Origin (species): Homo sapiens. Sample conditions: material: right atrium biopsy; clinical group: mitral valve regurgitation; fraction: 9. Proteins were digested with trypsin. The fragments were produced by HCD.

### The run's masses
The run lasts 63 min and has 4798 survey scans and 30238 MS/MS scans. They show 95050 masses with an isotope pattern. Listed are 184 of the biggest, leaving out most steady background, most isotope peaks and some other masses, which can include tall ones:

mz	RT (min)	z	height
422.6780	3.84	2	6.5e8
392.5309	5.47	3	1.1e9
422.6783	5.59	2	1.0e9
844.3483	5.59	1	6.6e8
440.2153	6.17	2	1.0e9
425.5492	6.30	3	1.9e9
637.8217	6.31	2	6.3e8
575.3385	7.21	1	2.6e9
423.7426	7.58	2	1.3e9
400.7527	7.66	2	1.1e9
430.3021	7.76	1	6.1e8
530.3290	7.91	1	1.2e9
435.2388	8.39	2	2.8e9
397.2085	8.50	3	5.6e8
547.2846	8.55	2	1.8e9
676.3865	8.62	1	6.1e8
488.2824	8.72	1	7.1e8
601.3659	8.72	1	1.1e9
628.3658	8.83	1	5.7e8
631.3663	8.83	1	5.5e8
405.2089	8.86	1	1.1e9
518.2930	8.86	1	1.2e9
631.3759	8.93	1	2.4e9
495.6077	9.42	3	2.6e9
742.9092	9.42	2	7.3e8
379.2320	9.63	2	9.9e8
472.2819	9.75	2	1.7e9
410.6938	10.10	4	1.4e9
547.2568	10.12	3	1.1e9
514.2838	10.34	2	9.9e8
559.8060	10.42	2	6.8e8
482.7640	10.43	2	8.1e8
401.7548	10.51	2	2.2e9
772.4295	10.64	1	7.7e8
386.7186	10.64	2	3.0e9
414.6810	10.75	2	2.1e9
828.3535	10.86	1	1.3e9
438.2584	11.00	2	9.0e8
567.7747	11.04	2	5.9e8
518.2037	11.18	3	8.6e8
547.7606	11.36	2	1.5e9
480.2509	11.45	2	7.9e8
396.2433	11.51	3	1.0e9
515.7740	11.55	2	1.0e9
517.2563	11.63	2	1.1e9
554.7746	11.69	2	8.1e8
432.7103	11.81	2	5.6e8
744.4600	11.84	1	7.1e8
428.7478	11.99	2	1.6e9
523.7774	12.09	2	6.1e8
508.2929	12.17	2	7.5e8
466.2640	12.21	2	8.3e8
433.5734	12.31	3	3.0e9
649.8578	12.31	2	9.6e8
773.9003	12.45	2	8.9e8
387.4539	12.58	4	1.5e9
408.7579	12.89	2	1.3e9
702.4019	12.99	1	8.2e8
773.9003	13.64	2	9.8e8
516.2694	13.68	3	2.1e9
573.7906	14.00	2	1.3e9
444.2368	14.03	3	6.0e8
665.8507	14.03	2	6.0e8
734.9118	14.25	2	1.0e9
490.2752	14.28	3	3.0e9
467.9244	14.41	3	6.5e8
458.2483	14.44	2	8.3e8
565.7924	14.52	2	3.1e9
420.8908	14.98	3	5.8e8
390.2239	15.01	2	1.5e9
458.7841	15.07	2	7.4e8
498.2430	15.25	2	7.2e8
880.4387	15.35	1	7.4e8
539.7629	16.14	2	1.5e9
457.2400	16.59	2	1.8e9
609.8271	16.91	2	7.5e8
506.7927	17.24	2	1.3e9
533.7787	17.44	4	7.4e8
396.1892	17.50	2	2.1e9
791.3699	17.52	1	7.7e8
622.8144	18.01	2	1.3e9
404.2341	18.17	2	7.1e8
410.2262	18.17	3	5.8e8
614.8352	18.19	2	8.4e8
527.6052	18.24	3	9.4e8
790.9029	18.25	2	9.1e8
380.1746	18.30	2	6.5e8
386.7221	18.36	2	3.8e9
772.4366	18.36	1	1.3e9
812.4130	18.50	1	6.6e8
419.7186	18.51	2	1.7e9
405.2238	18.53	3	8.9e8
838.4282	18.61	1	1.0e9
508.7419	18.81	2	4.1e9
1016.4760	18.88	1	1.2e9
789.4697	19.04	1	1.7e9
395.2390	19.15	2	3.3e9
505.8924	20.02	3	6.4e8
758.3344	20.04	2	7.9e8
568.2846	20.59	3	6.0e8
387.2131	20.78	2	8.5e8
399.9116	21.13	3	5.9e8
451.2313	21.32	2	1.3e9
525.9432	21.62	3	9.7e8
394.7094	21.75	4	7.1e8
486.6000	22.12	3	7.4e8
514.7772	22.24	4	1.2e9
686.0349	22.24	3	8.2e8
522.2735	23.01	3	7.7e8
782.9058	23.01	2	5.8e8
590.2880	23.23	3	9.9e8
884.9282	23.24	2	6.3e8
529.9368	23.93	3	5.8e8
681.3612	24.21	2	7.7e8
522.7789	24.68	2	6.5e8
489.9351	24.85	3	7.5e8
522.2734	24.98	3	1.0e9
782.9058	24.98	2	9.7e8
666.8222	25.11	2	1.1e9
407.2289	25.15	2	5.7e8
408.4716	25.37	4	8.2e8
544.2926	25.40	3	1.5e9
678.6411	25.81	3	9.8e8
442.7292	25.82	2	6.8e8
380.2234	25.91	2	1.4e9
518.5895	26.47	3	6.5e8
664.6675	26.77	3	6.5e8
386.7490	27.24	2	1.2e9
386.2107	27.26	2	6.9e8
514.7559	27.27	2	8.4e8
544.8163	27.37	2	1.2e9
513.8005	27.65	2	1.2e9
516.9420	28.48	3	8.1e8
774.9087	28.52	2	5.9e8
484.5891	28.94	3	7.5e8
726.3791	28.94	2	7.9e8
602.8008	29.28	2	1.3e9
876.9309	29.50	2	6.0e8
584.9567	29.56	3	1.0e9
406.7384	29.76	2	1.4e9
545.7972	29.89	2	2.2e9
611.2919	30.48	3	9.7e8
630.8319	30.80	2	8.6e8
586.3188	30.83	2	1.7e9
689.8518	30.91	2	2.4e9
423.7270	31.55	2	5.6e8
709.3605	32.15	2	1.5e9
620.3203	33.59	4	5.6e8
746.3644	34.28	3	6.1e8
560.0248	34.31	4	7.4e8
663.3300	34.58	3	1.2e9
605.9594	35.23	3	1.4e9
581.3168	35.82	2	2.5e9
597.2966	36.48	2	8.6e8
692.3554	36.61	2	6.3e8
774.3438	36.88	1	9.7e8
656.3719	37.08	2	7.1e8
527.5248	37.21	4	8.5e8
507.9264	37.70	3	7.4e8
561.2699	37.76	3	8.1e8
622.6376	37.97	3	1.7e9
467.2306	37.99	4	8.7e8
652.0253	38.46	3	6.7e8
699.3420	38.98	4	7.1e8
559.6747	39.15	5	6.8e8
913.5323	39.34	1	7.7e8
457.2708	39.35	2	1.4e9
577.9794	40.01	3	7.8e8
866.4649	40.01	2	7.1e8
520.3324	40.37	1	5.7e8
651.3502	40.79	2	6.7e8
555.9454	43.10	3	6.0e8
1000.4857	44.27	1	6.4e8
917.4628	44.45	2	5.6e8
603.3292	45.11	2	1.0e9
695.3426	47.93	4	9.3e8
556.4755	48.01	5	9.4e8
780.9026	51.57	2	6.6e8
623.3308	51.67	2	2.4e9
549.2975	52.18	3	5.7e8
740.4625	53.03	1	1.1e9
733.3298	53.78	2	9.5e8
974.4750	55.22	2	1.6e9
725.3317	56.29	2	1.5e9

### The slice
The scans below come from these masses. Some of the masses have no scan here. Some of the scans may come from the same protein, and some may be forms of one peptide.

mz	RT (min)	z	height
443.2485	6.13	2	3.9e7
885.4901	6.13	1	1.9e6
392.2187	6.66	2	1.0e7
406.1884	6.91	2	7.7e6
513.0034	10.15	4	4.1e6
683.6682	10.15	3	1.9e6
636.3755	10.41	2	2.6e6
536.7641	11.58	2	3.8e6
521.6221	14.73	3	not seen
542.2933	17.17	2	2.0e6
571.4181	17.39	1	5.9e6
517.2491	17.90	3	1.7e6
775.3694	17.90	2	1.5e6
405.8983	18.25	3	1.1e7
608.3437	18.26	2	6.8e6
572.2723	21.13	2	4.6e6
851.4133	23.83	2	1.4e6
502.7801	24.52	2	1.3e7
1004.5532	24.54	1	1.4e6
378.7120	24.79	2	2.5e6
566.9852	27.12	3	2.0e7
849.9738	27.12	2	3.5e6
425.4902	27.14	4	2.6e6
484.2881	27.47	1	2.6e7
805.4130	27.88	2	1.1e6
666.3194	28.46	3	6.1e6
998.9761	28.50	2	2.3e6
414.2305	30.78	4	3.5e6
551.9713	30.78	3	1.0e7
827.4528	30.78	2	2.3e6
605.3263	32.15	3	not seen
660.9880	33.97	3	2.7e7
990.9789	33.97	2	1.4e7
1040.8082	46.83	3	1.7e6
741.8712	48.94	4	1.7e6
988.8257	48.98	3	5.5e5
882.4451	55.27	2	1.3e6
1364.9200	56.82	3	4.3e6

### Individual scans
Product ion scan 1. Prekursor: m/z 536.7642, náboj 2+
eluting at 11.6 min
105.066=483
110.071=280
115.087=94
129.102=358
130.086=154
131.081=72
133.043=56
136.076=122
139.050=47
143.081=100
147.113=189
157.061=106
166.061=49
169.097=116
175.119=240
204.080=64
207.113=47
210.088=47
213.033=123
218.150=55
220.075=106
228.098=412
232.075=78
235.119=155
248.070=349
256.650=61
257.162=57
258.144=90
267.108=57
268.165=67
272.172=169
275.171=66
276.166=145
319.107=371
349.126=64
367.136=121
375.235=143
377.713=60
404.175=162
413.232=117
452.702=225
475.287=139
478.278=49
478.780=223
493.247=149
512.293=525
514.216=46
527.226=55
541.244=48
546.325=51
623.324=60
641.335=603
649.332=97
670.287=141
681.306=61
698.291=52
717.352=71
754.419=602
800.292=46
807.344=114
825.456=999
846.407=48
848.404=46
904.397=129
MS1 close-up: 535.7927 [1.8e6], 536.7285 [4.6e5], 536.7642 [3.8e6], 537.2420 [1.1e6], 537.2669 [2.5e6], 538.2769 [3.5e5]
Fragment matches: y1 at 175.119, y2 at 276.166, y3 at 375.235, y4 at 512.293, y4²⁺ at 256.650, y5 at 641.335, y6 at 754.419, y6²⁺ at 377.713, y7 at 825.456, y7²⁺ at 413.232, y8²⁺ at 493.247, b2 at 248.070, b3 at 319.107, b6 at 698.291, y5-H2O at 623.324, a2 at 220.075, int. C(cam)A-CO at 204.080, int. C(cam)A at 232.075, int. EH at 267.108, H immonium at 110.071, C(cam) immonium at 133.043
Possible identities:
- SC(cam)ALEHVTR [very high]
From: Pleckstrin homology domain-containing family O member 2 (PLEKHO2, Q8TD55)

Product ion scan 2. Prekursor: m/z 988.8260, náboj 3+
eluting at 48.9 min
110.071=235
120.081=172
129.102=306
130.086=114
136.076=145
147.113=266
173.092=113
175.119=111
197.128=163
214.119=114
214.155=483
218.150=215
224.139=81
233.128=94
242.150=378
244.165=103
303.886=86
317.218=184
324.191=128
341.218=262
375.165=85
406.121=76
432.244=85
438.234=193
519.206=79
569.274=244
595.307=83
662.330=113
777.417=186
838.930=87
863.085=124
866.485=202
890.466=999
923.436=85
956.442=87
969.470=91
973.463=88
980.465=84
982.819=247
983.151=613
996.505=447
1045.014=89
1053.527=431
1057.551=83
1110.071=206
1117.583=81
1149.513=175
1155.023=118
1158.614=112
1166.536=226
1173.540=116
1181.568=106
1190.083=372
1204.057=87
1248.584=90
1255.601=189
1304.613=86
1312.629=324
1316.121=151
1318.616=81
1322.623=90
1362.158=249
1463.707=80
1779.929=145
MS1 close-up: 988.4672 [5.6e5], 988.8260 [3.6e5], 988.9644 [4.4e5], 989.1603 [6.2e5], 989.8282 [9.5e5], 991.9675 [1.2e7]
Fragment matches: y1 at 147.113, y2 at 218.150, y3 at 317.218, y4 at 432.244, y5 at 595.307, y9 at 1057.551, y13²⁺ at 777.417, y15 at 1779.929, y15²⁺ at 890.466, y17²⁺ at 996.505, y18²⁺ at 1053.527, y19²⁺ at 1110.071, y20²⁺ at 1190.083, y21²⁺ at 1255.601, y22²⁺ at 1312.629, y23²⁺ at 1362.158, b2 at 242.150, b3 at 341.218, b8 at 973.463, y1-H2O at 129.102, y1-NH3 at 130.086, y18-NH3²⁺ at 1045.014, y20-NH3²⁺ at 1181.568, b2-H2O at 224.139, b3-NH3 at 324.191, b4-NH3 at 438.234, b5-NH3 at 569.274, b22-NH3²⁺ at 1316.121, a2 at 214.155, parent-H2O³⁺ at 982.819, parent-NH3³⁺ at 983.151, int. VN at 214.119, int. NMC(cam) at 406.121, int. NMC(cam)I at 519.206, Y immonium at 136.076
Possible identities:
- QLVNMC(cam)INPDPEKRPDVTYVYDVAK [very high]
From: Serine/threonine-protein kinase Nek7 (NEK7, Q8TDX7)

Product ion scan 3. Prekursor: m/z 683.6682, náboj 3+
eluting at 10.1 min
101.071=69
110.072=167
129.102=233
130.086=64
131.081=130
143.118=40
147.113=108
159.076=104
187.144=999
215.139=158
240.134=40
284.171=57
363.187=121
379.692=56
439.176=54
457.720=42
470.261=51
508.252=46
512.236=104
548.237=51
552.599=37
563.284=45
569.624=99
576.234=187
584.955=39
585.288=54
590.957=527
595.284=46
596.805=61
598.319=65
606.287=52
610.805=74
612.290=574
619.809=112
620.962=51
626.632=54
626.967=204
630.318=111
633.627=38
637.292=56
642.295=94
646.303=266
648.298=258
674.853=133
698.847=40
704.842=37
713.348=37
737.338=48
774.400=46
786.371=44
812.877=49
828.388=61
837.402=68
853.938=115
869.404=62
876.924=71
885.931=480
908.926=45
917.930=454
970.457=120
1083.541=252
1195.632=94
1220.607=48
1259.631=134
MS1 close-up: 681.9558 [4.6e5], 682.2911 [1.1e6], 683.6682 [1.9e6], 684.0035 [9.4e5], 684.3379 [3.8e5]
Fragment matches: y1 at 147.113, y3 at 363.187, y6 at 646.303, y7 at 774.400, y11 at 1259.631, y11²⁺ at 630.318, y12²⁺ at 698.847, y15²⁺ at 869.404, y16²⁺ at 917.930, y16³⁺ at 612.290, b2 at 215.139, y1-H2O at 129.102, y1-NH3 at 130.086, y11-CH4SO at 1195.632, y11-CH4SO²⁺ at 598.319, y15-CH4SO²⁺ at 837.402, y16-CH4SO²⁺ at 885.931, y16-H2O²⁺ at 908.926, a2 at 187.144, int. PGM(ox)H at 439.176, int. PGM(ox)HH at 576.234, Q immonium at 101.071, H immonium at 110.072
Possible identities:
- TLPGM(ox)HHPIQM(ox)KPADSEK [high]
From: CUGBP Elav-like family member 2 (CELF2, O95319)

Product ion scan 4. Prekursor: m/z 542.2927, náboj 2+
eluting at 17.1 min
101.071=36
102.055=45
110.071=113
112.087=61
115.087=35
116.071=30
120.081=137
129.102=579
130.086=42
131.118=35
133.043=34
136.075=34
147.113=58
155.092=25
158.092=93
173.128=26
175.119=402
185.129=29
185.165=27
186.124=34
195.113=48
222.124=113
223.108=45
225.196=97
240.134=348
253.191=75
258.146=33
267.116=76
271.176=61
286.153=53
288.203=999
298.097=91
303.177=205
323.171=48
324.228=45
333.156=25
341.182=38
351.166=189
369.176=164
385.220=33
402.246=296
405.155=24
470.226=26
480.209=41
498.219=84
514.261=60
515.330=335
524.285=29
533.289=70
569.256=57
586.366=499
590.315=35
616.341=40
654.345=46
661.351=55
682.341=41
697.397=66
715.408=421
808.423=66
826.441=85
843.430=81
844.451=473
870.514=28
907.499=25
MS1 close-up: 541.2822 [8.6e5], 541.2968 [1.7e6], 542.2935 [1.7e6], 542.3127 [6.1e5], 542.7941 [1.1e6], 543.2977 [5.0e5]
Fragment matches: y1 at 175.119, y2 at 303.177, y3 at 402.246, y4 at 515.330, y5 at 586.366, y6 at 715.408, y7 at 844.451, b2 at 240.134, b3 at 369.176, b4 at 498.219, b5 at 569.256, b6 at 682.341, y1-NH3 at 158.092, y2-NH3 at 286.153, y3-NH3 at 385.220, y6-H2O at 697.397, y7-H2O at 826.441, b2-H2O at 222.124, b2-NH3 at 223.108, b3-H2O at 351.166, b4-H2O at 480.209, a3 at 341.182, a4 at 470.226, a6 at 654.345, parent-H2O²⁺ at 533.289, int. AL at 185.129, int. KE at 258.146, Q immonium at 101.071, E immonium at 102.055, R-NH3 immonium at 112.087
Possible identities:
- (pyro)-QKEEALVQR [very high]
From: Hsp90 co-chaperone Cdc37-like 1 (CDC37L1, Q7L3B6)

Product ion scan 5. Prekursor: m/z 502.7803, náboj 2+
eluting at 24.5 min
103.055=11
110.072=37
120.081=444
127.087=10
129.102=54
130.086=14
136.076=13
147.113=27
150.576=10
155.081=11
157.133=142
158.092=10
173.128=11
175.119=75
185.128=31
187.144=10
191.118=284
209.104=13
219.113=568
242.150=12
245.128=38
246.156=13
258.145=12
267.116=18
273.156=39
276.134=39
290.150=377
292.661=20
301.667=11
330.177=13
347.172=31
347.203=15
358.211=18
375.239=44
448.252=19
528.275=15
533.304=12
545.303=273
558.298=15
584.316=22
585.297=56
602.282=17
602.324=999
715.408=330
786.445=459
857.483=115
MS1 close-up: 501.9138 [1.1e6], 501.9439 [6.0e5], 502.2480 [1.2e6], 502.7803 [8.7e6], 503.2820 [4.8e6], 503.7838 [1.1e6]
Fragment matches: y1 at 175.119, y2 at 246.156, y3 at 347.203, y4 at 448.252, y5 at 545.303, y5²⁺ at 273.156, y6 at 602.324, y6²⁺ at 301.667, y7 at 715.408, y7²⁺ at 358.211, y8 at 786.445, y9 at 857.483, b2 at 219.113, b3 at 290.150, y1-NH3 at 158.092, y3-NH3 at 330.177, y5-NH3 at 528.275, y6-H2O at 584.316, y6-NH3 at 585.297, y6-H2O²⁺ at 292.661, a2 at 191.118, int. GP-CO at 127.087, int. GP at 155.081, int. AI-CO at 157.133, int. AI at 185.128, int. AIG at 242.150, F immonium at 120.081
Possible identities:
- FAAIGPTTAR [very high]
From: Uroporphyrinogen-III synthase (Mgu, P10746)

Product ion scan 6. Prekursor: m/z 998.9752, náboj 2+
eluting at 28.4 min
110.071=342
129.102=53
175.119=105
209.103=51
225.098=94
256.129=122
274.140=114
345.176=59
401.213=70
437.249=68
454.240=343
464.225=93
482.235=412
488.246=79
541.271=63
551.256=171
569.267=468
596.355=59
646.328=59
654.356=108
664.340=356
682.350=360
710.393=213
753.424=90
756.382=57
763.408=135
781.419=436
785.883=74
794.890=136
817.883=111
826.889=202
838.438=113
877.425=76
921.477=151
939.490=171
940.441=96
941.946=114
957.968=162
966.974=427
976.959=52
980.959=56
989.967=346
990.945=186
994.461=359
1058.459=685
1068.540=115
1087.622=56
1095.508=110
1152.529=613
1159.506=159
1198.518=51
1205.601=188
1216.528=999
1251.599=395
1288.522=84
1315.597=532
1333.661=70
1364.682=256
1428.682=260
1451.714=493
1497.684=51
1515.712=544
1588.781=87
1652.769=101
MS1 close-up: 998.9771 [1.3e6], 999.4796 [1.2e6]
Fragment matches: y1 at 175.119, y3 at 401.213, y4 at 488.246, y8 at 1058.459, y9 at 1159.506, y10 at 1216.528, y11 at 1315.597, y12 at 1428.682, y13 at 1515.712, y14 at 1652.769, y14²⁺ at 826.889, b3 at 274.140, b4 at 345.176, b5 at 482.235, b6 at 569.267, b7 at 682.350, b8 at 781.419, b9 at 838.438, b10 at 939.490, y8-CH4SO at 994.461, y9-CH4SO at 1095.508, y10-CH4SO at 1152.529, y10-H2O at 1198.518, y11-CH4SO at 1251.599, y12-CH4SO at 1364.682, y13-CH4SO at 1451.714, y14-CH4SO at 1588.781, y14-CH4SO²⁺ at 794.890, y14-H2O²⁺ at 817.883, b3-H2O at 256.129, b5-H2O at 464.225, b6-H2O at 551.256, b7-H2O at 664.340, b8-H2O at 763.408, b10-H2O at 921.477, a5 at 454.240, a6 at 541.271, a7 at 654.356, a8 at 753.424, parent-CH4SO²⁺ at 966.974, parent-H2O²⁺ at 989.967, int. AH at 209.103, int. HS at 225.098, int. HSLV at 437.249, H immonium at 110.071
Possible identities:
- TTAAHSLVGTPYYM(ox)SPER [very high]
From: Serine/threonine-protein kinase Nek7 (NEK7, Q8TDX7) (or a close relative)

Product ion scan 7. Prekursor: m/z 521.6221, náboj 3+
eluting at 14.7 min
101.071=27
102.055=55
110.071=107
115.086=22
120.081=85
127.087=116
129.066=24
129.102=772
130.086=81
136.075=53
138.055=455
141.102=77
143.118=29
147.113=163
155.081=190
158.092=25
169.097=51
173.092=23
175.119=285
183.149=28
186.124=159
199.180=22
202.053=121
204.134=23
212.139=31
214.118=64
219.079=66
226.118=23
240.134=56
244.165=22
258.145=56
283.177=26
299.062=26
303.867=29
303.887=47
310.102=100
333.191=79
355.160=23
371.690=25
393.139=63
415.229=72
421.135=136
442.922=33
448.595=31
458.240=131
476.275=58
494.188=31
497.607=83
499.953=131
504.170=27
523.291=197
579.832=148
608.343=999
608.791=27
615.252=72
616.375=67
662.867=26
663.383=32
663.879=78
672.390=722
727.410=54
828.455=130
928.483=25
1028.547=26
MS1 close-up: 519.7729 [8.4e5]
Fragment matches: y1 at 175.119, y5 at 616.375, y9²⁺ at 523.291, y10²⁺ at 579.832, y11²⁺ at 608.343, y12²⁺ at 672.390, y12³⁺ at 448.595, y13³⁺ at 497.607, b2 at 219.079, y1-NH3 at 158.092, y9-NH3 at 1028.547, y12-H2O²⁺ at 663.383, y12-NH3²⁺ at 663.879, b2-CH4SO at 155.081, b3-CH4SO at 283.177, parent-CH4SO³⁺ at 499.953
Possible identities:
- AM(ox)KGLGTRDNTLIR with an M+1 precursor [high]
From: Annexin A6 (ANXA6, P08133)

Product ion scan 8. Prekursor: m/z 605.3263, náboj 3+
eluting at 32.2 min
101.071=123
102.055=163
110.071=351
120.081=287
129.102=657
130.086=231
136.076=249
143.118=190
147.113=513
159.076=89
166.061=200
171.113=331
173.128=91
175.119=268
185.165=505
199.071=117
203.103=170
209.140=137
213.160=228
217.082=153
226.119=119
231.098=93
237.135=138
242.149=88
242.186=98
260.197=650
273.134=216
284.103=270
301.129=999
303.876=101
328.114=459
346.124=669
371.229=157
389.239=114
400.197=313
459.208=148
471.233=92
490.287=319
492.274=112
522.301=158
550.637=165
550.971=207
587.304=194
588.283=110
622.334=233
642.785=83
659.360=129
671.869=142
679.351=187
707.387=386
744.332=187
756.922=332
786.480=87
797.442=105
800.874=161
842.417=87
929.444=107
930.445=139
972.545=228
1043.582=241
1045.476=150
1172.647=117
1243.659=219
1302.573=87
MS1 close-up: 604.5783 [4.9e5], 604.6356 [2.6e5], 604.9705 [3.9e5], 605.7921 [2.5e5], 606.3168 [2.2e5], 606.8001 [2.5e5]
Fragment matches: y1 at 147.113, y2 at 260.197, y6 at 786.480, y8 at 972.545, y9 at 1043.582, y11 at 1243.659, y11²⁺ at 622.334, y12²⁺ at 671.869, y13²⁺ at 707.387, y14²⁺ at 756.922, y15³⁺ at 550.637, b2 at 301.129, b3 at 400.197, b4 at 471.233, y1-H2O at 129.102, y1-NH3 at 130.086, y2-H2O at 242.186, y3-NH3 at 371.229, a2 at 273.134, int. VA-CO at 143.118, int. VA at 171.113, int. HV-CO at 209.140, int. HV at 237.135, int. QL at 242.149, Q immonium at 101.071, E immonium at 102.055, H immonium at 110.071, Y immonium at 136.076, y15³⁺ iso1 at 550.971
Possible identities:
- YHVAVAEAGELREQLK with an M+1 precursor [very high]
From: Protein bicaudal D homolog 2 (BICD2, Q8TD16)

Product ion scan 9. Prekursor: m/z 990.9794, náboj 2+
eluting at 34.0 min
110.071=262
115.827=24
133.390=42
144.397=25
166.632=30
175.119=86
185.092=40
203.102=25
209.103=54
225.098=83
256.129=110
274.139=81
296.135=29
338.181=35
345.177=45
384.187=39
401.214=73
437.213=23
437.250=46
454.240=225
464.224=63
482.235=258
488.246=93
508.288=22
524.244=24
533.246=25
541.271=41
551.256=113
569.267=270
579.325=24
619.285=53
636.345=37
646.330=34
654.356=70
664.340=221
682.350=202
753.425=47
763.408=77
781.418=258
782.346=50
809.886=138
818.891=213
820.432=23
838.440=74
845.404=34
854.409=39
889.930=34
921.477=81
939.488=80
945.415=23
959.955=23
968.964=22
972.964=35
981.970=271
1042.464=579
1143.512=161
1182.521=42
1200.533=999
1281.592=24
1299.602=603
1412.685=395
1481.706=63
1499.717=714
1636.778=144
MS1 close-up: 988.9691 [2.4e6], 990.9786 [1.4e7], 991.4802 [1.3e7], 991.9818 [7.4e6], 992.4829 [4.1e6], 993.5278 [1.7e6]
Compared with scan 6, this peptide measures about 15.99 Da lighter. Recurring here: that scan's b6, b7, b8, b9, b10, y1, y3 and y4. Moved by the same mass: scan 6's y8 to 1042.464, y9 to 1143.512, y10 to 1200.533, y11 to 1299.602, y12 to 1412.685.
Fragment matches: y1 at 175.119, y3 at 401.214, y4 at 488.246, y5 at 619.285, y6 at 782.346, y7 at 945.415, y8 at 1042.464, y9 at 1143.512, y10 at 1200.533, y11 at 1299.602, y12 at 1412.685, y13 at 1499.717, y14 at 1636.778, y14²⁺ at 818.891, y15²⁺ at 854.409, y16²⁺ at 889.930, b2 at 203.102, b3 at 274.139, b4 at 345.177, b5 at 482.235, b6 at 569.267, b7 at 682.350, b8 at 781.418, b9 at 838.440, b10 at 939.488, y3-NH3 at 384.187, y10-H2O at 1182.521, y11-H2O at 1281.592, y13-H2O at 1481.706, y14-H2O²⁺ at 809.886, y15-H2O²⁺ at 845.404, b2-H2O at 185.092, b3-H2O at 256.129, b5-H2O at 464.224, b6-H2O at 551.256, b7-H2O at 664.340, b8-H2O at 763.408, b9-H2O at 820.432, b10-H2O at 921.477, a5 at 454.240, a6 at 541.271, a7 at 654.356, a8 at 753.425, parent-H2O²⁺ at 981.970, int. AH at 209.103, int. HS at 225.098, int. AHS at 296.135, int. HSL at 338.181, int. HSLV at 437.250, H immonium at 110.071
Possible identities:
- TTAAHSLVGTPYYMSPER [very high]
From: Serine/threonine-protein kinase Nek7 (NEK7, Q8TDX7) (or a close relative)

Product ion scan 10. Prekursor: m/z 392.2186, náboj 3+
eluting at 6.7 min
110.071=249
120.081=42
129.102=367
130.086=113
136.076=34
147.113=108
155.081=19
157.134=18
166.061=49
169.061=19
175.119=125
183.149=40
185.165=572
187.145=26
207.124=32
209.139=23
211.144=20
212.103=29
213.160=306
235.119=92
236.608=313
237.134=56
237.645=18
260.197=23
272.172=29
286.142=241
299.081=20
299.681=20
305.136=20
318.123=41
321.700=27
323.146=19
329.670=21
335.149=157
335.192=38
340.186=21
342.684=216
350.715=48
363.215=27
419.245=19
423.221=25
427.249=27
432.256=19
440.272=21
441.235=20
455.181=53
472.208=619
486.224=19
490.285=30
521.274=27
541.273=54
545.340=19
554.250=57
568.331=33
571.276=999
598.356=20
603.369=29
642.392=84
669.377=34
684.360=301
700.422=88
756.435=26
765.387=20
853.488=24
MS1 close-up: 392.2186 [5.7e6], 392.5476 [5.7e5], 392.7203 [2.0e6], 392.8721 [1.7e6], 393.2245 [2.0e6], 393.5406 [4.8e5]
Fragment matches: no assignments
Possible identities: unassigned

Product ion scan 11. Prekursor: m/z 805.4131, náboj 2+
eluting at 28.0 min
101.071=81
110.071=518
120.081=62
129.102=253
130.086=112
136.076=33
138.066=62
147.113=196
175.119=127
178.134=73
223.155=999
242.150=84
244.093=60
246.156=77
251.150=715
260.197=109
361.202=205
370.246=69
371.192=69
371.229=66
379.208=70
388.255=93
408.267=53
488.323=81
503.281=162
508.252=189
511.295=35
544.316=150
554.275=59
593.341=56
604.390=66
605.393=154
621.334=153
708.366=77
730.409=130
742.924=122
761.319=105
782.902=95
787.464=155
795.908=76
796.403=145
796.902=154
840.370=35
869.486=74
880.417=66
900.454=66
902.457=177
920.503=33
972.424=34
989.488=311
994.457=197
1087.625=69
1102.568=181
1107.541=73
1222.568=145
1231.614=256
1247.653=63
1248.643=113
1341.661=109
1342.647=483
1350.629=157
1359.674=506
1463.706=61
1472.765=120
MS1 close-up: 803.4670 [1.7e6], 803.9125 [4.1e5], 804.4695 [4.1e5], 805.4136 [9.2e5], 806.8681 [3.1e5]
Fragment matches: y1 at 147.113, y2 at 260.197, y3 at 388.255, y4 at 503.281, y6 at 730.409, y8 at 902.457, y9 at 989.488, y10 at 1102.568, y11 at 1231.614, y12 at 1359.674, y13 at 1472.765, b2 at 251.150, b3 at 379.208, b4 at 508.252, b5 at 621.334, b6 at 708.366, b8 at 880.417, b9 at 994.457, b10 at 1107.541, b10²⁺ at 554.275, b11 at 1222.568, b12 at 1350.629, b13 at 1463.706, y1-H2O at 129.102, y1-NH3 at 130.086, y3-H2O at 370.246, y3-NH3 at 371.229, y12-H2O at 1341.661, y12-NH3 at 1342.647, b3-H2O at 361.202, a2 at 223.155, a5 at 593.341, parent-H2O²⁺ at 796.403, parent-NH3²⁺ at 796.902, int. IQ at 242.150, int. DQ at 244.093, int. IQE at 371.192, Q immonium at 101.071, H immonium at 110.071
Possible identities:
- HIQELSGDNIDQIK [very high]
From: Uroporphyrinogen-III synthase (Mgu, P10746)

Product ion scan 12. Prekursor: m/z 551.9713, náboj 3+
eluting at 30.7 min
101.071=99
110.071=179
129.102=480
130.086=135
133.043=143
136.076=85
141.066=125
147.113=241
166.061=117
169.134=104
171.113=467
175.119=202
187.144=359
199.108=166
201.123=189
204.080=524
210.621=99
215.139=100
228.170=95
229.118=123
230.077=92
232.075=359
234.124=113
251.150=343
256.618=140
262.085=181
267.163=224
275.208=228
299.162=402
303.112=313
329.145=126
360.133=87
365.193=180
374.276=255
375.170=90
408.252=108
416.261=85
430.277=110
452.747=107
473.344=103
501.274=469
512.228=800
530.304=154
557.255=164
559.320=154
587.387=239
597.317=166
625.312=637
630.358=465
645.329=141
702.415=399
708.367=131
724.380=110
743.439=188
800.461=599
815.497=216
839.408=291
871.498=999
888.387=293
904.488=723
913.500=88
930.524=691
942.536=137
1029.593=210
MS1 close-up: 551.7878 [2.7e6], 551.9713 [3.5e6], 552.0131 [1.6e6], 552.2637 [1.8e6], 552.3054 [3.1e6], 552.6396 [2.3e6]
Fragment matches: y1 at 147.113, y2 at 275.208, y3 at 374.276, y4 at 473.344, y5 at 587.387, y6 at 702.415, y7 at 815.497, y7²⁺ at 408.252, y8 at 930.524, y9 at 1029.593, b2 at 251.150, b3 at 365.193, b4 at 512.228, b4²⁺ at 256.618, b5 at 625.312, b6 at 724.380, b7 at 839.408, y1-H2O at 129.102, y1-NH3 at 130.086, y8-NH3 at 913.500, a5 at 597.317, int. DNV at 329.145, int. NM(ox)I at 375.170, H immonium at 110.071
Possible identities:
- LHNM(ox)IVDLDNVVKK [very high]
From: MICOS complex subunit MIC60 (IMMT, Q16891)

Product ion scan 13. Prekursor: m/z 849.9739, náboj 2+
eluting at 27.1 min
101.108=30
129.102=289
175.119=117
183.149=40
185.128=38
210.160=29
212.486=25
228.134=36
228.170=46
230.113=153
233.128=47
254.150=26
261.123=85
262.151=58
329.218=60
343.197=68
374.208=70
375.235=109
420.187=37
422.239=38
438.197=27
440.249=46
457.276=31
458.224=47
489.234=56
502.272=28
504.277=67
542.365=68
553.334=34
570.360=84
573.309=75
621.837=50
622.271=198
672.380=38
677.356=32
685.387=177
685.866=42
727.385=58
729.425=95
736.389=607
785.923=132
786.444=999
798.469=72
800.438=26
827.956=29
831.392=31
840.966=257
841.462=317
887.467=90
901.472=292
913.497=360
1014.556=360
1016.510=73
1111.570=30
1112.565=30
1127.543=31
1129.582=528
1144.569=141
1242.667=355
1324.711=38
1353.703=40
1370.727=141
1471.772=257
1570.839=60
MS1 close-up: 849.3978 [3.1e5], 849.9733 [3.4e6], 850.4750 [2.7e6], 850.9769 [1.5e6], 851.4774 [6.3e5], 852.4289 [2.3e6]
Fragment matches: y1 at 175.119, y2 at 262.151, y3 at 375.235, y4 at 504.277, y6 at 729.425, y7 at 786.444, y8 at 901.472, y9 at 1014.556, y10 at 1129.582, y11 at 1242.667, y11²⁺ at 621.837, y12 at 1370.727, y12²⁺ at 685.866, y13 at 1471.772, y13²⁺ at 736.389, y14 at 1570.839, y14²⁺ at 785.923, b2 at 228.170, b3 at 329.218, b4 at 457.276, b5 at 570.360, b6 at 685.387, b7 at 798.469, b8 at 913.497, b12 at 1324.711, y10-H2O at 1111.570, y10-NH3 at 1112.565, y12-NH3 at 1353.703, y12-NH3²⁺ at 677.356, y13-H2O²⁺ at 727.385, b2-H2O at 210.160, b4-NH3 at 440.249, b5-NH3 at 553.334, a1 at 101.108, a5 at 542.365, parent-H2O²⁺ at 840.966, parent-NH3²⁺ at 841.462, int. TQ at 230.113, int. TQL at 343.197, int. TQLD at 458.224
Possible identities:
- KVTQLDLDGPKELSR [very high]
From: 28 kDa heat- and acid-stable phosphoprotein (PDAP1, Q13442)

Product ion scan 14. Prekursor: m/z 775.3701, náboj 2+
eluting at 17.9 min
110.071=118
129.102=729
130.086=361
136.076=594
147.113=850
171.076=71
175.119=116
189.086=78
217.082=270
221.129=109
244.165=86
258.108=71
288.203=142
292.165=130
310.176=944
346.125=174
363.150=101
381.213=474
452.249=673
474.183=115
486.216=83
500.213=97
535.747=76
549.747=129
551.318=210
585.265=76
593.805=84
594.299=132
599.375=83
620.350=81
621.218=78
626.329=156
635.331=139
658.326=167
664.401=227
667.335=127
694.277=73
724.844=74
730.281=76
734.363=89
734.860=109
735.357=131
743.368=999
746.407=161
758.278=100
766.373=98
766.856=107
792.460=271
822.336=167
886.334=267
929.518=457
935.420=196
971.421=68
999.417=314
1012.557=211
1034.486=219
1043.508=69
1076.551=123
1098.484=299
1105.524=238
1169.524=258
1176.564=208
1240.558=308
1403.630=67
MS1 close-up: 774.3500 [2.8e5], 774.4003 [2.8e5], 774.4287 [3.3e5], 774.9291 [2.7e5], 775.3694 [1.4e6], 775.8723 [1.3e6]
Fragment matches: y1 at 147.113, y2 at 310.176, y3 at 381.213, y4 at 452.249, y5 at 551.318, y6 at 664.401, y7 at 792.460, y8 at 929.518, y9 at 1076.551, y11²⁺ at 667.335, y12²⁺ at 724.844, b2 at 217.082, b3 at 346.125, b4 at 474.183, b5 at 621.218, b6 at 758.278, b7 at 886.334, b8 at 999.417, b8²⁺ at 500.213, b9 at 1098.484, b9²⁺ at 549.747, b10 at 1169.524, b10²⁺ at 585.265, b11 at 1240.558, b12 at 1403.630, y1-H2O at 129.102, y1-NH3 at 130.086, y2-H2O at 292.165, y9-CH4SO at 1012.557, y10-NH3²⁺ at 594.299, y11-CH4SO²⁺ at 635.331, y11-H2O²⁺ at 658.326, b6-CH4SO at 694.277, b7-CH4SO at 822.336, b8-CH4SO at 935.420, b9-CH4SO at 1034.486, b10-CH4SO at 1105.524, b11-CH4SO at 1176.564, a2 at 189.086, a6 at 730.281, a8 at 971.421, parent-CH4SO²⁺ at 743.368, parent-NH3²⁺ at 766.856, int. EQ at 258.108, H immonium at 110.071, Y immonium at 136.076
Possible identities:
- TN(deam)EQM(ox)HQLVAAYK [very high]
From: Annexin A6 (ANXA6, P08133)

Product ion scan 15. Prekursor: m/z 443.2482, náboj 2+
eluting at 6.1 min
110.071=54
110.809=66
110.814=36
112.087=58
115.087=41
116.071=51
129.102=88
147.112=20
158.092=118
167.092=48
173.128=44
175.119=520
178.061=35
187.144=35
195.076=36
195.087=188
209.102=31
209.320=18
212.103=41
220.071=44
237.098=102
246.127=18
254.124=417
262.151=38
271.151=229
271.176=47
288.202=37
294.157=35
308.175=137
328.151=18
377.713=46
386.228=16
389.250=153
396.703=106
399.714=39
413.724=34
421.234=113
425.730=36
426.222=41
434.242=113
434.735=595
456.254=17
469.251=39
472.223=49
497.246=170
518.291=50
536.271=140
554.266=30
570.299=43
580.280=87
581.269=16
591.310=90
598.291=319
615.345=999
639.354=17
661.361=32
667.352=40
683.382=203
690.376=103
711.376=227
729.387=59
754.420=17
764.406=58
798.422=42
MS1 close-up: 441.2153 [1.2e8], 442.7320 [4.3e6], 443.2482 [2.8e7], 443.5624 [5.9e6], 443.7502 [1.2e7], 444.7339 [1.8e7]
Fragment matches: y1 at 175.119, y2 at 288.202, y3 at 389.250, y4 at 518.291, y5 at 615.345, y5²⁺ at 308.175, y6²⁺ at 386.228, b2 at 271.151, b4 at 497.246, b5 at 598.291, b6 at 711.376, y1-NH3 at 158.092, y2-NH3 at 271.176, y6-NH3 at 754.420, y6-NH3²⁺ at 377.713, b2-NH3 at 254.124, b5-H2O at 580.280, b5-NH3 at 581.269, a4 at 469.251, a5 at 570.299, a6 at 683.382, parent-H2O²⁺ at 434.242, parent-NH3²⁺ at 434.735, int. PET at 328.151, R-NH3 immonium at 112.087
Possible identities:
- NRPETIR [very high]
From: Synemin (SYNM, O15061)

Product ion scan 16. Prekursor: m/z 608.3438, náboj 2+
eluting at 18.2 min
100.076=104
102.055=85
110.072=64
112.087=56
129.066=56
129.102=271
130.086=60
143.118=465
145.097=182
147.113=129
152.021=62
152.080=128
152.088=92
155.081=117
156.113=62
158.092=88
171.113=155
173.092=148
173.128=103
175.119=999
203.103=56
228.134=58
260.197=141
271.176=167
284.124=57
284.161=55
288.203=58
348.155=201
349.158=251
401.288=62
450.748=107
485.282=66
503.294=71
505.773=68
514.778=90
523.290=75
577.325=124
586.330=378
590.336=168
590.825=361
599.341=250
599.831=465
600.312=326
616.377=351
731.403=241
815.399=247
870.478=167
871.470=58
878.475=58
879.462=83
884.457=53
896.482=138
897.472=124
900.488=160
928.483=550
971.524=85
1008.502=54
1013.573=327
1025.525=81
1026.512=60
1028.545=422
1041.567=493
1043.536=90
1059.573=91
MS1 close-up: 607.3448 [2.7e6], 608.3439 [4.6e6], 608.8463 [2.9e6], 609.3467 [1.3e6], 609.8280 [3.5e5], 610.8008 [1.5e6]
Fragment matches: y1 at 175.119, y2 at 288.203, y3 at 401.288, y5 at 616.377, y6 at 731.403, y9²⁺ at 523.290, b2 at 171.113, b3 at 228.134, b5 at 485.282, b6 at 600.312, b8 at 815.399, b9 at 928.483, b10 at 1041.567, y1-NH3 at 158.092, y2-NH3 at 271.176, y7-NH3 at 870.478, y8-NH3 at 971.524, y9-NH3 at 1028.545, y9-NH3²⁺ at 514.778, a2 at 143.118, a9 at 900.488, a10 at 1013.573, parent-H2O²⁺ at 599.341, parent-NH3²⁺ at 599.831, R-NH3 immonium at 112.087
Possible identities:
- GLGTRDNTLIR [very high]
From: Annexin A6 (ANXA6, P08133)

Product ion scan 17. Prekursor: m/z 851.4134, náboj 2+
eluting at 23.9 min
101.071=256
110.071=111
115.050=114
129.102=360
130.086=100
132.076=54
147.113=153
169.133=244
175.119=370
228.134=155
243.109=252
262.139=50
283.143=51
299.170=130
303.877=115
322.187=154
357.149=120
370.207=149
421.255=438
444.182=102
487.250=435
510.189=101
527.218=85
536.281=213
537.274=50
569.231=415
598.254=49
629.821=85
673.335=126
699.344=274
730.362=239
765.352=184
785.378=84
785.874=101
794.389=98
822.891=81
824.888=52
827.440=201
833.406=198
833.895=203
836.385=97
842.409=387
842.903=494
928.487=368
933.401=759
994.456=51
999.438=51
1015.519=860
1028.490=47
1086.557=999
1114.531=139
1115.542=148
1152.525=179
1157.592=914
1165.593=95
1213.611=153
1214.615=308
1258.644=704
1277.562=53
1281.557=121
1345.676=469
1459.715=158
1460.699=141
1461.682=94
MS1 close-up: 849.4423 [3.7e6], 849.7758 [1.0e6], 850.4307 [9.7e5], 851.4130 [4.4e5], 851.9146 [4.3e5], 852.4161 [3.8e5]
Fragment matches: y1 at 175.119, y2 at 322.187, y3 at 421.255, y4 at 536.281, y5 at 699.344, y6 at 827.440, y7 at 928.487, y8 at 1015.519, y9 at 1086.557, y10 at 1157.592, y11 at 1258.644, y11²⁺ at 629.821, y12 at 1345.676, y12²⁺ at 673.335, y13 at 1459.715, y13²⁺ at 730.362, y14²⁺ at 794.389, b2 at 115.050, b3 at 243.109, b4 at 357.149, b5 at 444.182, b13 at 1281.557, y14-H2O²⁺ at 785.378, y14-NH3²⁺ at 785.874, b6-H2O at 527.218, b7-H2O at 598.254, parent-H2O²⁺ at 842.409, parent-NH3²⁺ at 842.903, Q immonium at 101.071
Possible identities:
- GGQNSTAASTKYDVFR [very high]
From: Synergin gamma (SYNRG, Q9UMZ2)

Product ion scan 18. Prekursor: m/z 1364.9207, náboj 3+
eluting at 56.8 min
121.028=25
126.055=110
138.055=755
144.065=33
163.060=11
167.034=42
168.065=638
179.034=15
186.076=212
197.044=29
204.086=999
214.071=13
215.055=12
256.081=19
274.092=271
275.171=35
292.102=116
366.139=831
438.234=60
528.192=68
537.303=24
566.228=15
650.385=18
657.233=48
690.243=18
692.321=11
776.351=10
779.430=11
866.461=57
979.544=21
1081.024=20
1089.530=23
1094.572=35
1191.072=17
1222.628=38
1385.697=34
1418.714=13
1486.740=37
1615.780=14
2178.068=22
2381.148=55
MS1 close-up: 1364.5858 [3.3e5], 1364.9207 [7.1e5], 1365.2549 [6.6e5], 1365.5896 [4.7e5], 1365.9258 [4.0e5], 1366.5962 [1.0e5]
Fragment matches: y3 at 275.171, y4 at 438.234, y5 at 537.303, y6 at 650.385, y7 at 779.430, y8 at 866.461, y9 at 979.544, y10 at 1094.572, y11 at 1222.628, y12 at 1385.697, y13 at 1486.740, y14 at 1615.780, b6 at 692.321, b7-NH3 at 776.351, oxonium HexNAc fragment at 138.055, oxonium HexNAc fragment at 144.065, oxonium HexNAc-2H2O at 168.065, oxonium HexNAc-H2O at 186.076, oxonium HexNAc at 204.086, oxonium NeuAc-H2O at 274.092, oxonium NeuAc at 292.102, oxonium HexHexNAc at 366.139, oxonium Hex2HexNAc at 528.192, oxonium HexHexNAcNeuAc at 657.233, Y0²⁺ at 1089.530, Y1²⁺ at 1191.072, Y0 at 2178.068, Y1 at 2381.148
Possible identities:
- SLTFN(HexNAc4Hex5NeuAc1)ETYQDISELVYGAK with an M+1 precursor [high]
From: Antithrombin-III (SERPINC1, P01008)

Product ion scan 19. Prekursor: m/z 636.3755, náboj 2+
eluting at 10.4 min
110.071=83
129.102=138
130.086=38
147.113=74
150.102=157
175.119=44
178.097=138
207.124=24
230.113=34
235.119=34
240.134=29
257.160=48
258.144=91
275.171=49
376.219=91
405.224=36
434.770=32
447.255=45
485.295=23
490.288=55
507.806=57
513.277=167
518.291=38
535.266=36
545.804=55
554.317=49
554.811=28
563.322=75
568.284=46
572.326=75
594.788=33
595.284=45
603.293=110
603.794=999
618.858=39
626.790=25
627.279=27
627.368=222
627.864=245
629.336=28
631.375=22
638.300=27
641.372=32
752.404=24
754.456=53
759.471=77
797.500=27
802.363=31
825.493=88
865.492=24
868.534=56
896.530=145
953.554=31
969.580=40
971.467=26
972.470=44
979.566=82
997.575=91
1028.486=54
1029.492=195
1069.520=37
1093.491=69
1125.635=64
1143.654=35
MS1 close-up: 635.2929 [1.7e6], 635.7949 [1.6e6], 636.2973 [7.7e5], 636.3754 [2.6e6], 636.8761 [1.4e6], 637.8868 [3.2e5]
Fragment matches: y1 at 147.113, y2 at 275.171, y3 at 376.219, y4 at 447.255, y5 at 518.291, y6 at 631.375, y7 at 759.471, b4 at 513.277, b5 at 641.372, b6 at 754.456, b7 at 825.493, b8 at 896.530, b9 at 997.575, b10 at 1125.635, b10²⁺ at 563.322, y1-H2O at 129.102, y1-NH3 at 130.086, y2-H2O at 257.160, y2-NH3 at 258.144, b9-H2O at 979.566, b9-H2O²⁺ at 490.288, b10-H2O²⁺ at 554.317, b10-NH3²⁺ at 554.811, a7 at 797.500, a8 at 868.534, a9 at 969.580, parent-H2O²⁺ at 627.368, parent-NH3²⁺ at 627.864
Possible identities:
- RLQDKLAATQK [very high]
From: Mitoregulin (MTLN, Q8NCU8)

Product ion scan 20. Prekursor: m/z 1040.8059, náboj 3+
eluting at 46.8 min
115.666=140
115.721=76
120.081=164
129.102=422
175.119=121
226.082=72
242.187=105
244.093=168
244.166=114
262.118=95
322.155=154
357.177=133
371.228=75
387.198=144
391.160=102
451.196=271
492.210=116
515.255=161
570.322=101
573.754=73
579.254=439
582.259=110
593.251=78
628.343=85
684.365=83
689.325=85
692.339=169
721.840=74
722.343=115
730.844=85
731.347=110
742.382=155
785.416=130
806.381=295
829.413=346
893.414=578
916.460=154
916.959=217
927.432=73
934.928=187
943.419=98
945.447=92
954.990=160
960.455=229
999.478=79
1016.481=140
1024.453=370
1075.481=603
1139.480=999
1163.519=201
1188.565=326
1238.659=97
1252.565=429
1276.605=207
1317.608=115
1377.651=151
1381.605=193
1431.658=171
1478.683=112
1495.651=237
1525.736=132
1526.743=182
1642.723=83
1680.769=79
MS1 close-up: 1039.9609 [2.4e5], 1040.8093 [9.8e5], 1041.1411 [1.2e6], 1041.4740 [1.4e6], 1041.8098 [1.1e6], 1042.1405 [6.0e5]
Fragment matches: y1 at 175.119, y2 at 322.155, y3 at 451.196, y4 at 579.254, y5 at 692.339, y6 at 806.381, y7 at 893.414, y8 at 1024.453, y9 at 1139.480, y10 at 1252.565, y11 at 1381.605, y12 at 1495.651, y13 at 1642.723, b2 at 242.187, b3 at 371.228, b5 at 570.322, b6 at 684.365, b7 at 785.416, b8 at 945.447, b9 at 1016.481, b10 at 1163.519, b10²⁺ at 582.259, b11 at 1276.605, b12 at 1377.651, b12²⁺ at 689.325, b13 at 1478.683, b16²⁺ at 934.928, y3-CH4SO at 387.198, y4-CH4SO at 515.255, y5-CH4SO at 628.343, y6-CH4SO at 742.382, y7-CH4SO at 829.413, y8-CH4SO at 960.455, y9-CH4SO at 1075.481, y10-CH4SO at 1188.565, y11-CH4SO at 1317.608, y12-CH4SO at 1431.658, b8-H2O at 927.432, b10-NH3²⁺ at 573.754, b13-H2O²⁺ at 730.844, int. NE-H2O at 226.082, int. NE at 244.093, int. FN at 262.118, int. NEI at 357.177, int. FNE at 391.160, int. TFNE at 492.210, F immonium at 120.081, b13-H2O²⁺ iso1 at 731.347
Possible identities:
- LKEAQNTC(cam)AM(ox)LTTFNEIDMSNIQEM(ox)R [very high]
From: Dihydrolipoyllysine-residue succinyltransferase component of 2-oxoglutarate dehydrogenase complex, mitochondrial (DLST, P36957)

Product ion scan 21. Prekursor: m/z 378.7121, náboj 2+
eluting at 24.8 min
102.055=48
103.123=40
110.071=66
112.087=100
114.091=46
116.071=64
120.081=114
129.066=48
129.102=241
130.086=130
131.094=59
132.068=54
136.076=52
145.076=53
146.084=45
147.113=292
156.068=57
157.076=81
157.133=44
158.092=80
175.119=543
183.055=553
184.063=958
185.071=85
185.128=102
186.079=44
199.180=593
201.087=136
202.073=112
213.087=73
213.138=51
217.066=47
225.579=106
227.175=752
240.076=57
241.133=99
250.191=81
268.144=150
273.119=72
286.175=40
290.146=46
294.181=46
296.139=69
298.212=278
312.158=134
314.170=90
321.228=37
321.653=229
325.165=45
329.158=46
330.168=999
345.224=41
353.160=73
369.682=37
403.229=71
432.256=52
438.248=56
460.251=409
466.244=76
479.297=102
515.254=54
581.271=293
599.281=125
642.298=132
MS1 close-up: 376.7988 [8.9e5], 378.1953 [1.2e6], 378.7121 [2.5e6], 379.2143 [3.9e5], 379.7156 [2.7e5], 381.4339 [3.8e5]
Fragment matches: no assignments
Possible identities: not identified

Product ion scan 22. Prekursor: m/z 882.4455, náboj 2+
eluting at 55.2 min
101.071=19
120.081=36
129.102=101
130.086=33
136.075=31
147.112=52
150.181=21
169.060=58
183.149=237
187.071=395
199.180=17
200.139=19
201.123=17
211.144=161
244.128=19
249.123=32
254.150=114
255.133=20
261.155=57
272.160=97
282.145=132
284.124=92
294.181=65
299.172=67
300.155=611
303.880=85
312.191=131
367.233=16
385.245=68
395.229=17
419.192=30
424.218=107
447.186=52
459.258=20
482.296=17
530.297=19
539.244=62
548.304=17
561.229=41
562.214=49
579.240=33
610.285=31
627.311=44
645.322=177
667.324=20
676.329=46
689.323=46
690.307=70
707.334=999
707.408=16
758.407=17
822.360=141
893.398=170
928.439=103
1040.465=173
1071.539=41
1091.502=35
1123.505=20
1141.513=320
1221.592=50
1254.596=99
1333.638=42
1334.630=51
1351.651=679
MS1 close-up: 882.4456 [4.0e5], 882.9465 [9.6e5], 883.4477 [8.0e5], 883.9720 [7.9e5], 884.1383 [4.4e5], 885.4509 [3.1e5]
Fragment matches: y1 at 147.112, y2 at 261.155, y3 at 424.218, y4 at 539.244, y5 at 610.285, y6 at 707.334, y7 at 822.360, y8 at 893.398, y9 at 1040.465, y10 at 1141.513, y11 at 1254.596, y12 at 1351.651, y12²⁺ at 676.329, b2 at 187.071, b3 at 300.155, y1-H2O at 129.102, y1-NH3 at 130.086, y2-NH3 at 244.128, y6-H2O at 689.323, y6-NH3 at 690.307, y10-H2O at 1123.505, y12-H2O at 1333.638, y12-NH3 at 1334.630, y12-H2O²⁺ at 667.324, b2-H2O at 169.060, b3-H2O at 282.145, b4-H2O at 395.229, a3 at 272.160, int. LP-CO at 183.149, int. LP at 211.144, int. TF at 249.123, int. ADP at 284.124, int. PLT-H2O at 294.181, int. PLT at 312.191, int. PADY at 447.186, int. PLTF at 459.258, int. PLTFA at 530.297, int. PADYN at 561.229, int. PLTFAD at 645.322, F immonium at 120.081, Y immonium at 136.075
Possible identities:
- Q(deam)GLLPLTFADPADYNK [very high]
From: Aconitate hydratase, mitochondrial (ACO2, Q99798)

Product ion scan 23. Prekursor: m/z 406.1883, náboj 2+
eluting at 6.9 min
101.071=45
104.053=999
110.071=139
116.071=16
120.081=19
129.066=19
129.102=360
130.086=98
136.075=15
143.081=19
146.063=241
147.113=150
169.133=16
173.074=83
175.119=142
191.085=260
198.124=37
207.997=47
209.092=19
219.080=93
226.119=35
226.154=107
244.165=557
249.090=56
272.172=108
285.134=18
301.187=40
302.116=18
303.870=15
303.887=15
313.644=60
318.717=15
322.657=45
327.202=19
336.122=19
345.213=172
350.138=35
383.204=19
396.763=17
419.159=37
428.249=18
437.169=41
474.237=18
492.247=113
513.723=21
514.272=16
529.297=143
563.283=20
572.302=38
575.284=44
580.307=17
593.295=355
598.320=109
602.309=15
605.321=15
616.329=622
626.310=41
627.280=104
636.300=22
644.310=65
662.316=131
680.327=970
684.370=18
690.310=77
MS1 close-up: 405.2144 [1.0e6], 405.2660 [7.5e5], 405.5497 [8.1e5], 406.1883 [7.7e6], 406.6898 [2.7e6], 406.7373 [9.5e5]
Fragment matches: y1 at 147.113, y2 at 244.165, y3 at 345.213, y4 at 492.247, y5 at 593.295, y6 at 680.327, b2 at 219.080, y1-H2O at 129.102, y1-NH3 at 130.086, y2-H2O at 226.154, y3-H2O at 327.202, y4-CH4SO at 428.249, y4-H2O at 474.237, y5-CH4SO at 529.297, y5-H2O at 575.284, y6-CH4SO at 616.329, y6-H2O at 662.316, b3-H2O at 302.116, a2 at 191.085, int. TM(ox) at 249.090, int. STM(ox) at 336.122, int. TM(ox)T at 350.138, int. STM(ox)T at 437.169, M immonium at 104.053
Possible identities:
- MSTM(ox)TPK [very high]
From: Transmembrane emp24 domain-containing protein 2 (TMED2, Q15363)

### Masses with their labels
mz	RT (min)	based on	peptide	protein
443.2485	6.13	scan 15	NRPETIR	SYNM
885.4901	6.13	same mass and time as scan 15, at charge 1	NRPETIR	SYNM
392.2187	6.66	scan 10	not assigned	-
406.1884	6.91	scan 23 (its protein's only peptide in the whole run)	MSTM(ox)TPK	TMED2 (rests on one peptide)
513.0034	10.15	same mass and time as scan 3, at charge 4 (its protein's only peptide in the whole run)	TLPGM(ox)HHPIQM(ox)KPADSEK	CELF2 (rests on one peptide)
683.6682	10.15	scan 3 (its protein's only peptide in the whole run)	TLPGM(ox)HHPIQM(ox)KPADSEK	CELF2 (rests on one peptide)
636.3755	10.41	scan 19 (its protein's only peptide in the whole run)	RLQDKLAATQK	MTLN (rests on one peptide)
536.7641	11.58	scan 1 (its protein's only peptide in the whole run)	SC(cam)ALEHVTR	PLEKHO2 (rests on one peptide)
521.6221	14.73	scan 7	AM(ox)KGLGTRDNTLIR with an M+1 precursor	ANXA6
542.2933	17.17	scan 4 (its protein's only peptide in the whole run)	(pyro)-QKEEALVQR	CDC37L1 (rests on one peptide)
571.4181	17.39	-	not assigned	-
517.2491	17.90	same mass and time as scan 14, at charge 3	TN(deam)EQM(ox)HQLVAAYK	ANXA6
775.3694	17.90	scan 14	TN(deam)EQM(ox)HQLVAAYK	ANXA6
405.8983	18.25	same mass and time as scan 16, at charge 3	GLGTRDNTLIR	ANXA6
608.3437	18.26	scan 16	GLGTRDNTLIR	ANXA6
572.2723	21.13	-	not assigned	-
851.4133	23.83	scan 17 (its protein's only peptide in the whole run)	GGQNSTAASTKYDVFR	SYNRG (rests on one peptide)
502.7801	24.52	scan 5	FAAIGPTTAR	Mgu
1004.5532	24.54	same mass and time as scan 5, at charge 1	FAAIGPTTAR	Mgu
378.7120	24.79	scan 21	not assigned	-
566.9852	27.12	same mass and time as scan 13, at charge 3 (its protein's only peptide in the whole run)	KVTQLDLDGPKELSR	PDAP1 (rests on one peptide)
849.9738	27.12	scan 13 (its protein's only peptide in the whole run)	KVTQLDLDGPKELSR	PDAP1 (rests on one peptide)
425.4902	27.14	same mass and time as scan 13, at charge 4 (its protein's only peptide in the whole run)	KVTQLDLDGPKELSR	PDAP1 (rests on one peptide)
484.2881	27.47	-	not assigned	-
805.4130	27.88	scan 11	HIQELSGDNIDQIK	Mgu
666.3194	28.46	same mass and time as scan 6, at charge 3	TTAAHSLVGTPYYM(ox)SPER	NEK7 (or a close relative)
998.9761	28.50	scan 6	TTAAHSLVGTPYYM(ox)SPER	NEK7 (or a close relative)
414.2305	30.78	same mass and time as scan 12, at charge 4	LHNM(ox)IVDLDNVVKK	IMMT
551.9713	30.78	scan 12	LHNM(ox)IVDLDNVVKK	IMMT
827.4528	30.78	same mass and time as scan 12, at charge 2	LHNM(ox)IVDLDNVVKK	IMMT
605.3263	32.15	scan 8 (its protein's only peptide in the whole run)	YHVAVAEAGELREQLK with an M+1 precursor	BICD2 (rests on one peptide)
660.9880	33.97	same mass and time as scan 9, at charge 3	TTAAHSLVGTPYYMSPER	NEK7 (or a close relative)
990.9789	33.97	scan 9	TTAAHSLVGTPYYMSPER	NEK7 (or a close relative)
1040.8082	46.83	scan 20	LKEAQNTC(cam)AM(ox)LTTFNEIDMSNIQEM(ox)R	DLST
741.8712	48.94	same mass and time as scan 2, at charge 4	QLVNMC(cam)INPDPEKRPDVTYVYDVAK	NEK7
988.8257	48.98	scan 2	QLVNMC(cam)INPDPEKRPDVTYVYDVAK	NEK7
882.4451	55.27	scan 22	Q(deam)GLLPLTFADPADYNK	ACO2
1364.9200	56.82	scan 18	SLTFN(HexNAc4Hex5NeuAc1)ETYQDISELVYGAK with an M+1 precursor	SERPINC1

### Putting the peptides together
- Scans 2, 6 and 9: 2 peptides of Serine/threonine-protein kinase Nek7 (NEK7, Q8TDX7). These scans cover residues 190-207 and 269-293 of its 302 residues. 1 of the peptides could also come from a close relative.
- Scans 5 and 11: 2 peptides of Uroporphyrinogen-III synthase (Mgu, P10746). These scans cover residues 207-230 of its 265 residues.
- Scans 7, 14 and 16: 3 peptides of Annexin A6 (ANXA6, P08133). These scans cover residues 123-135 and 263-276 of its 673 residues.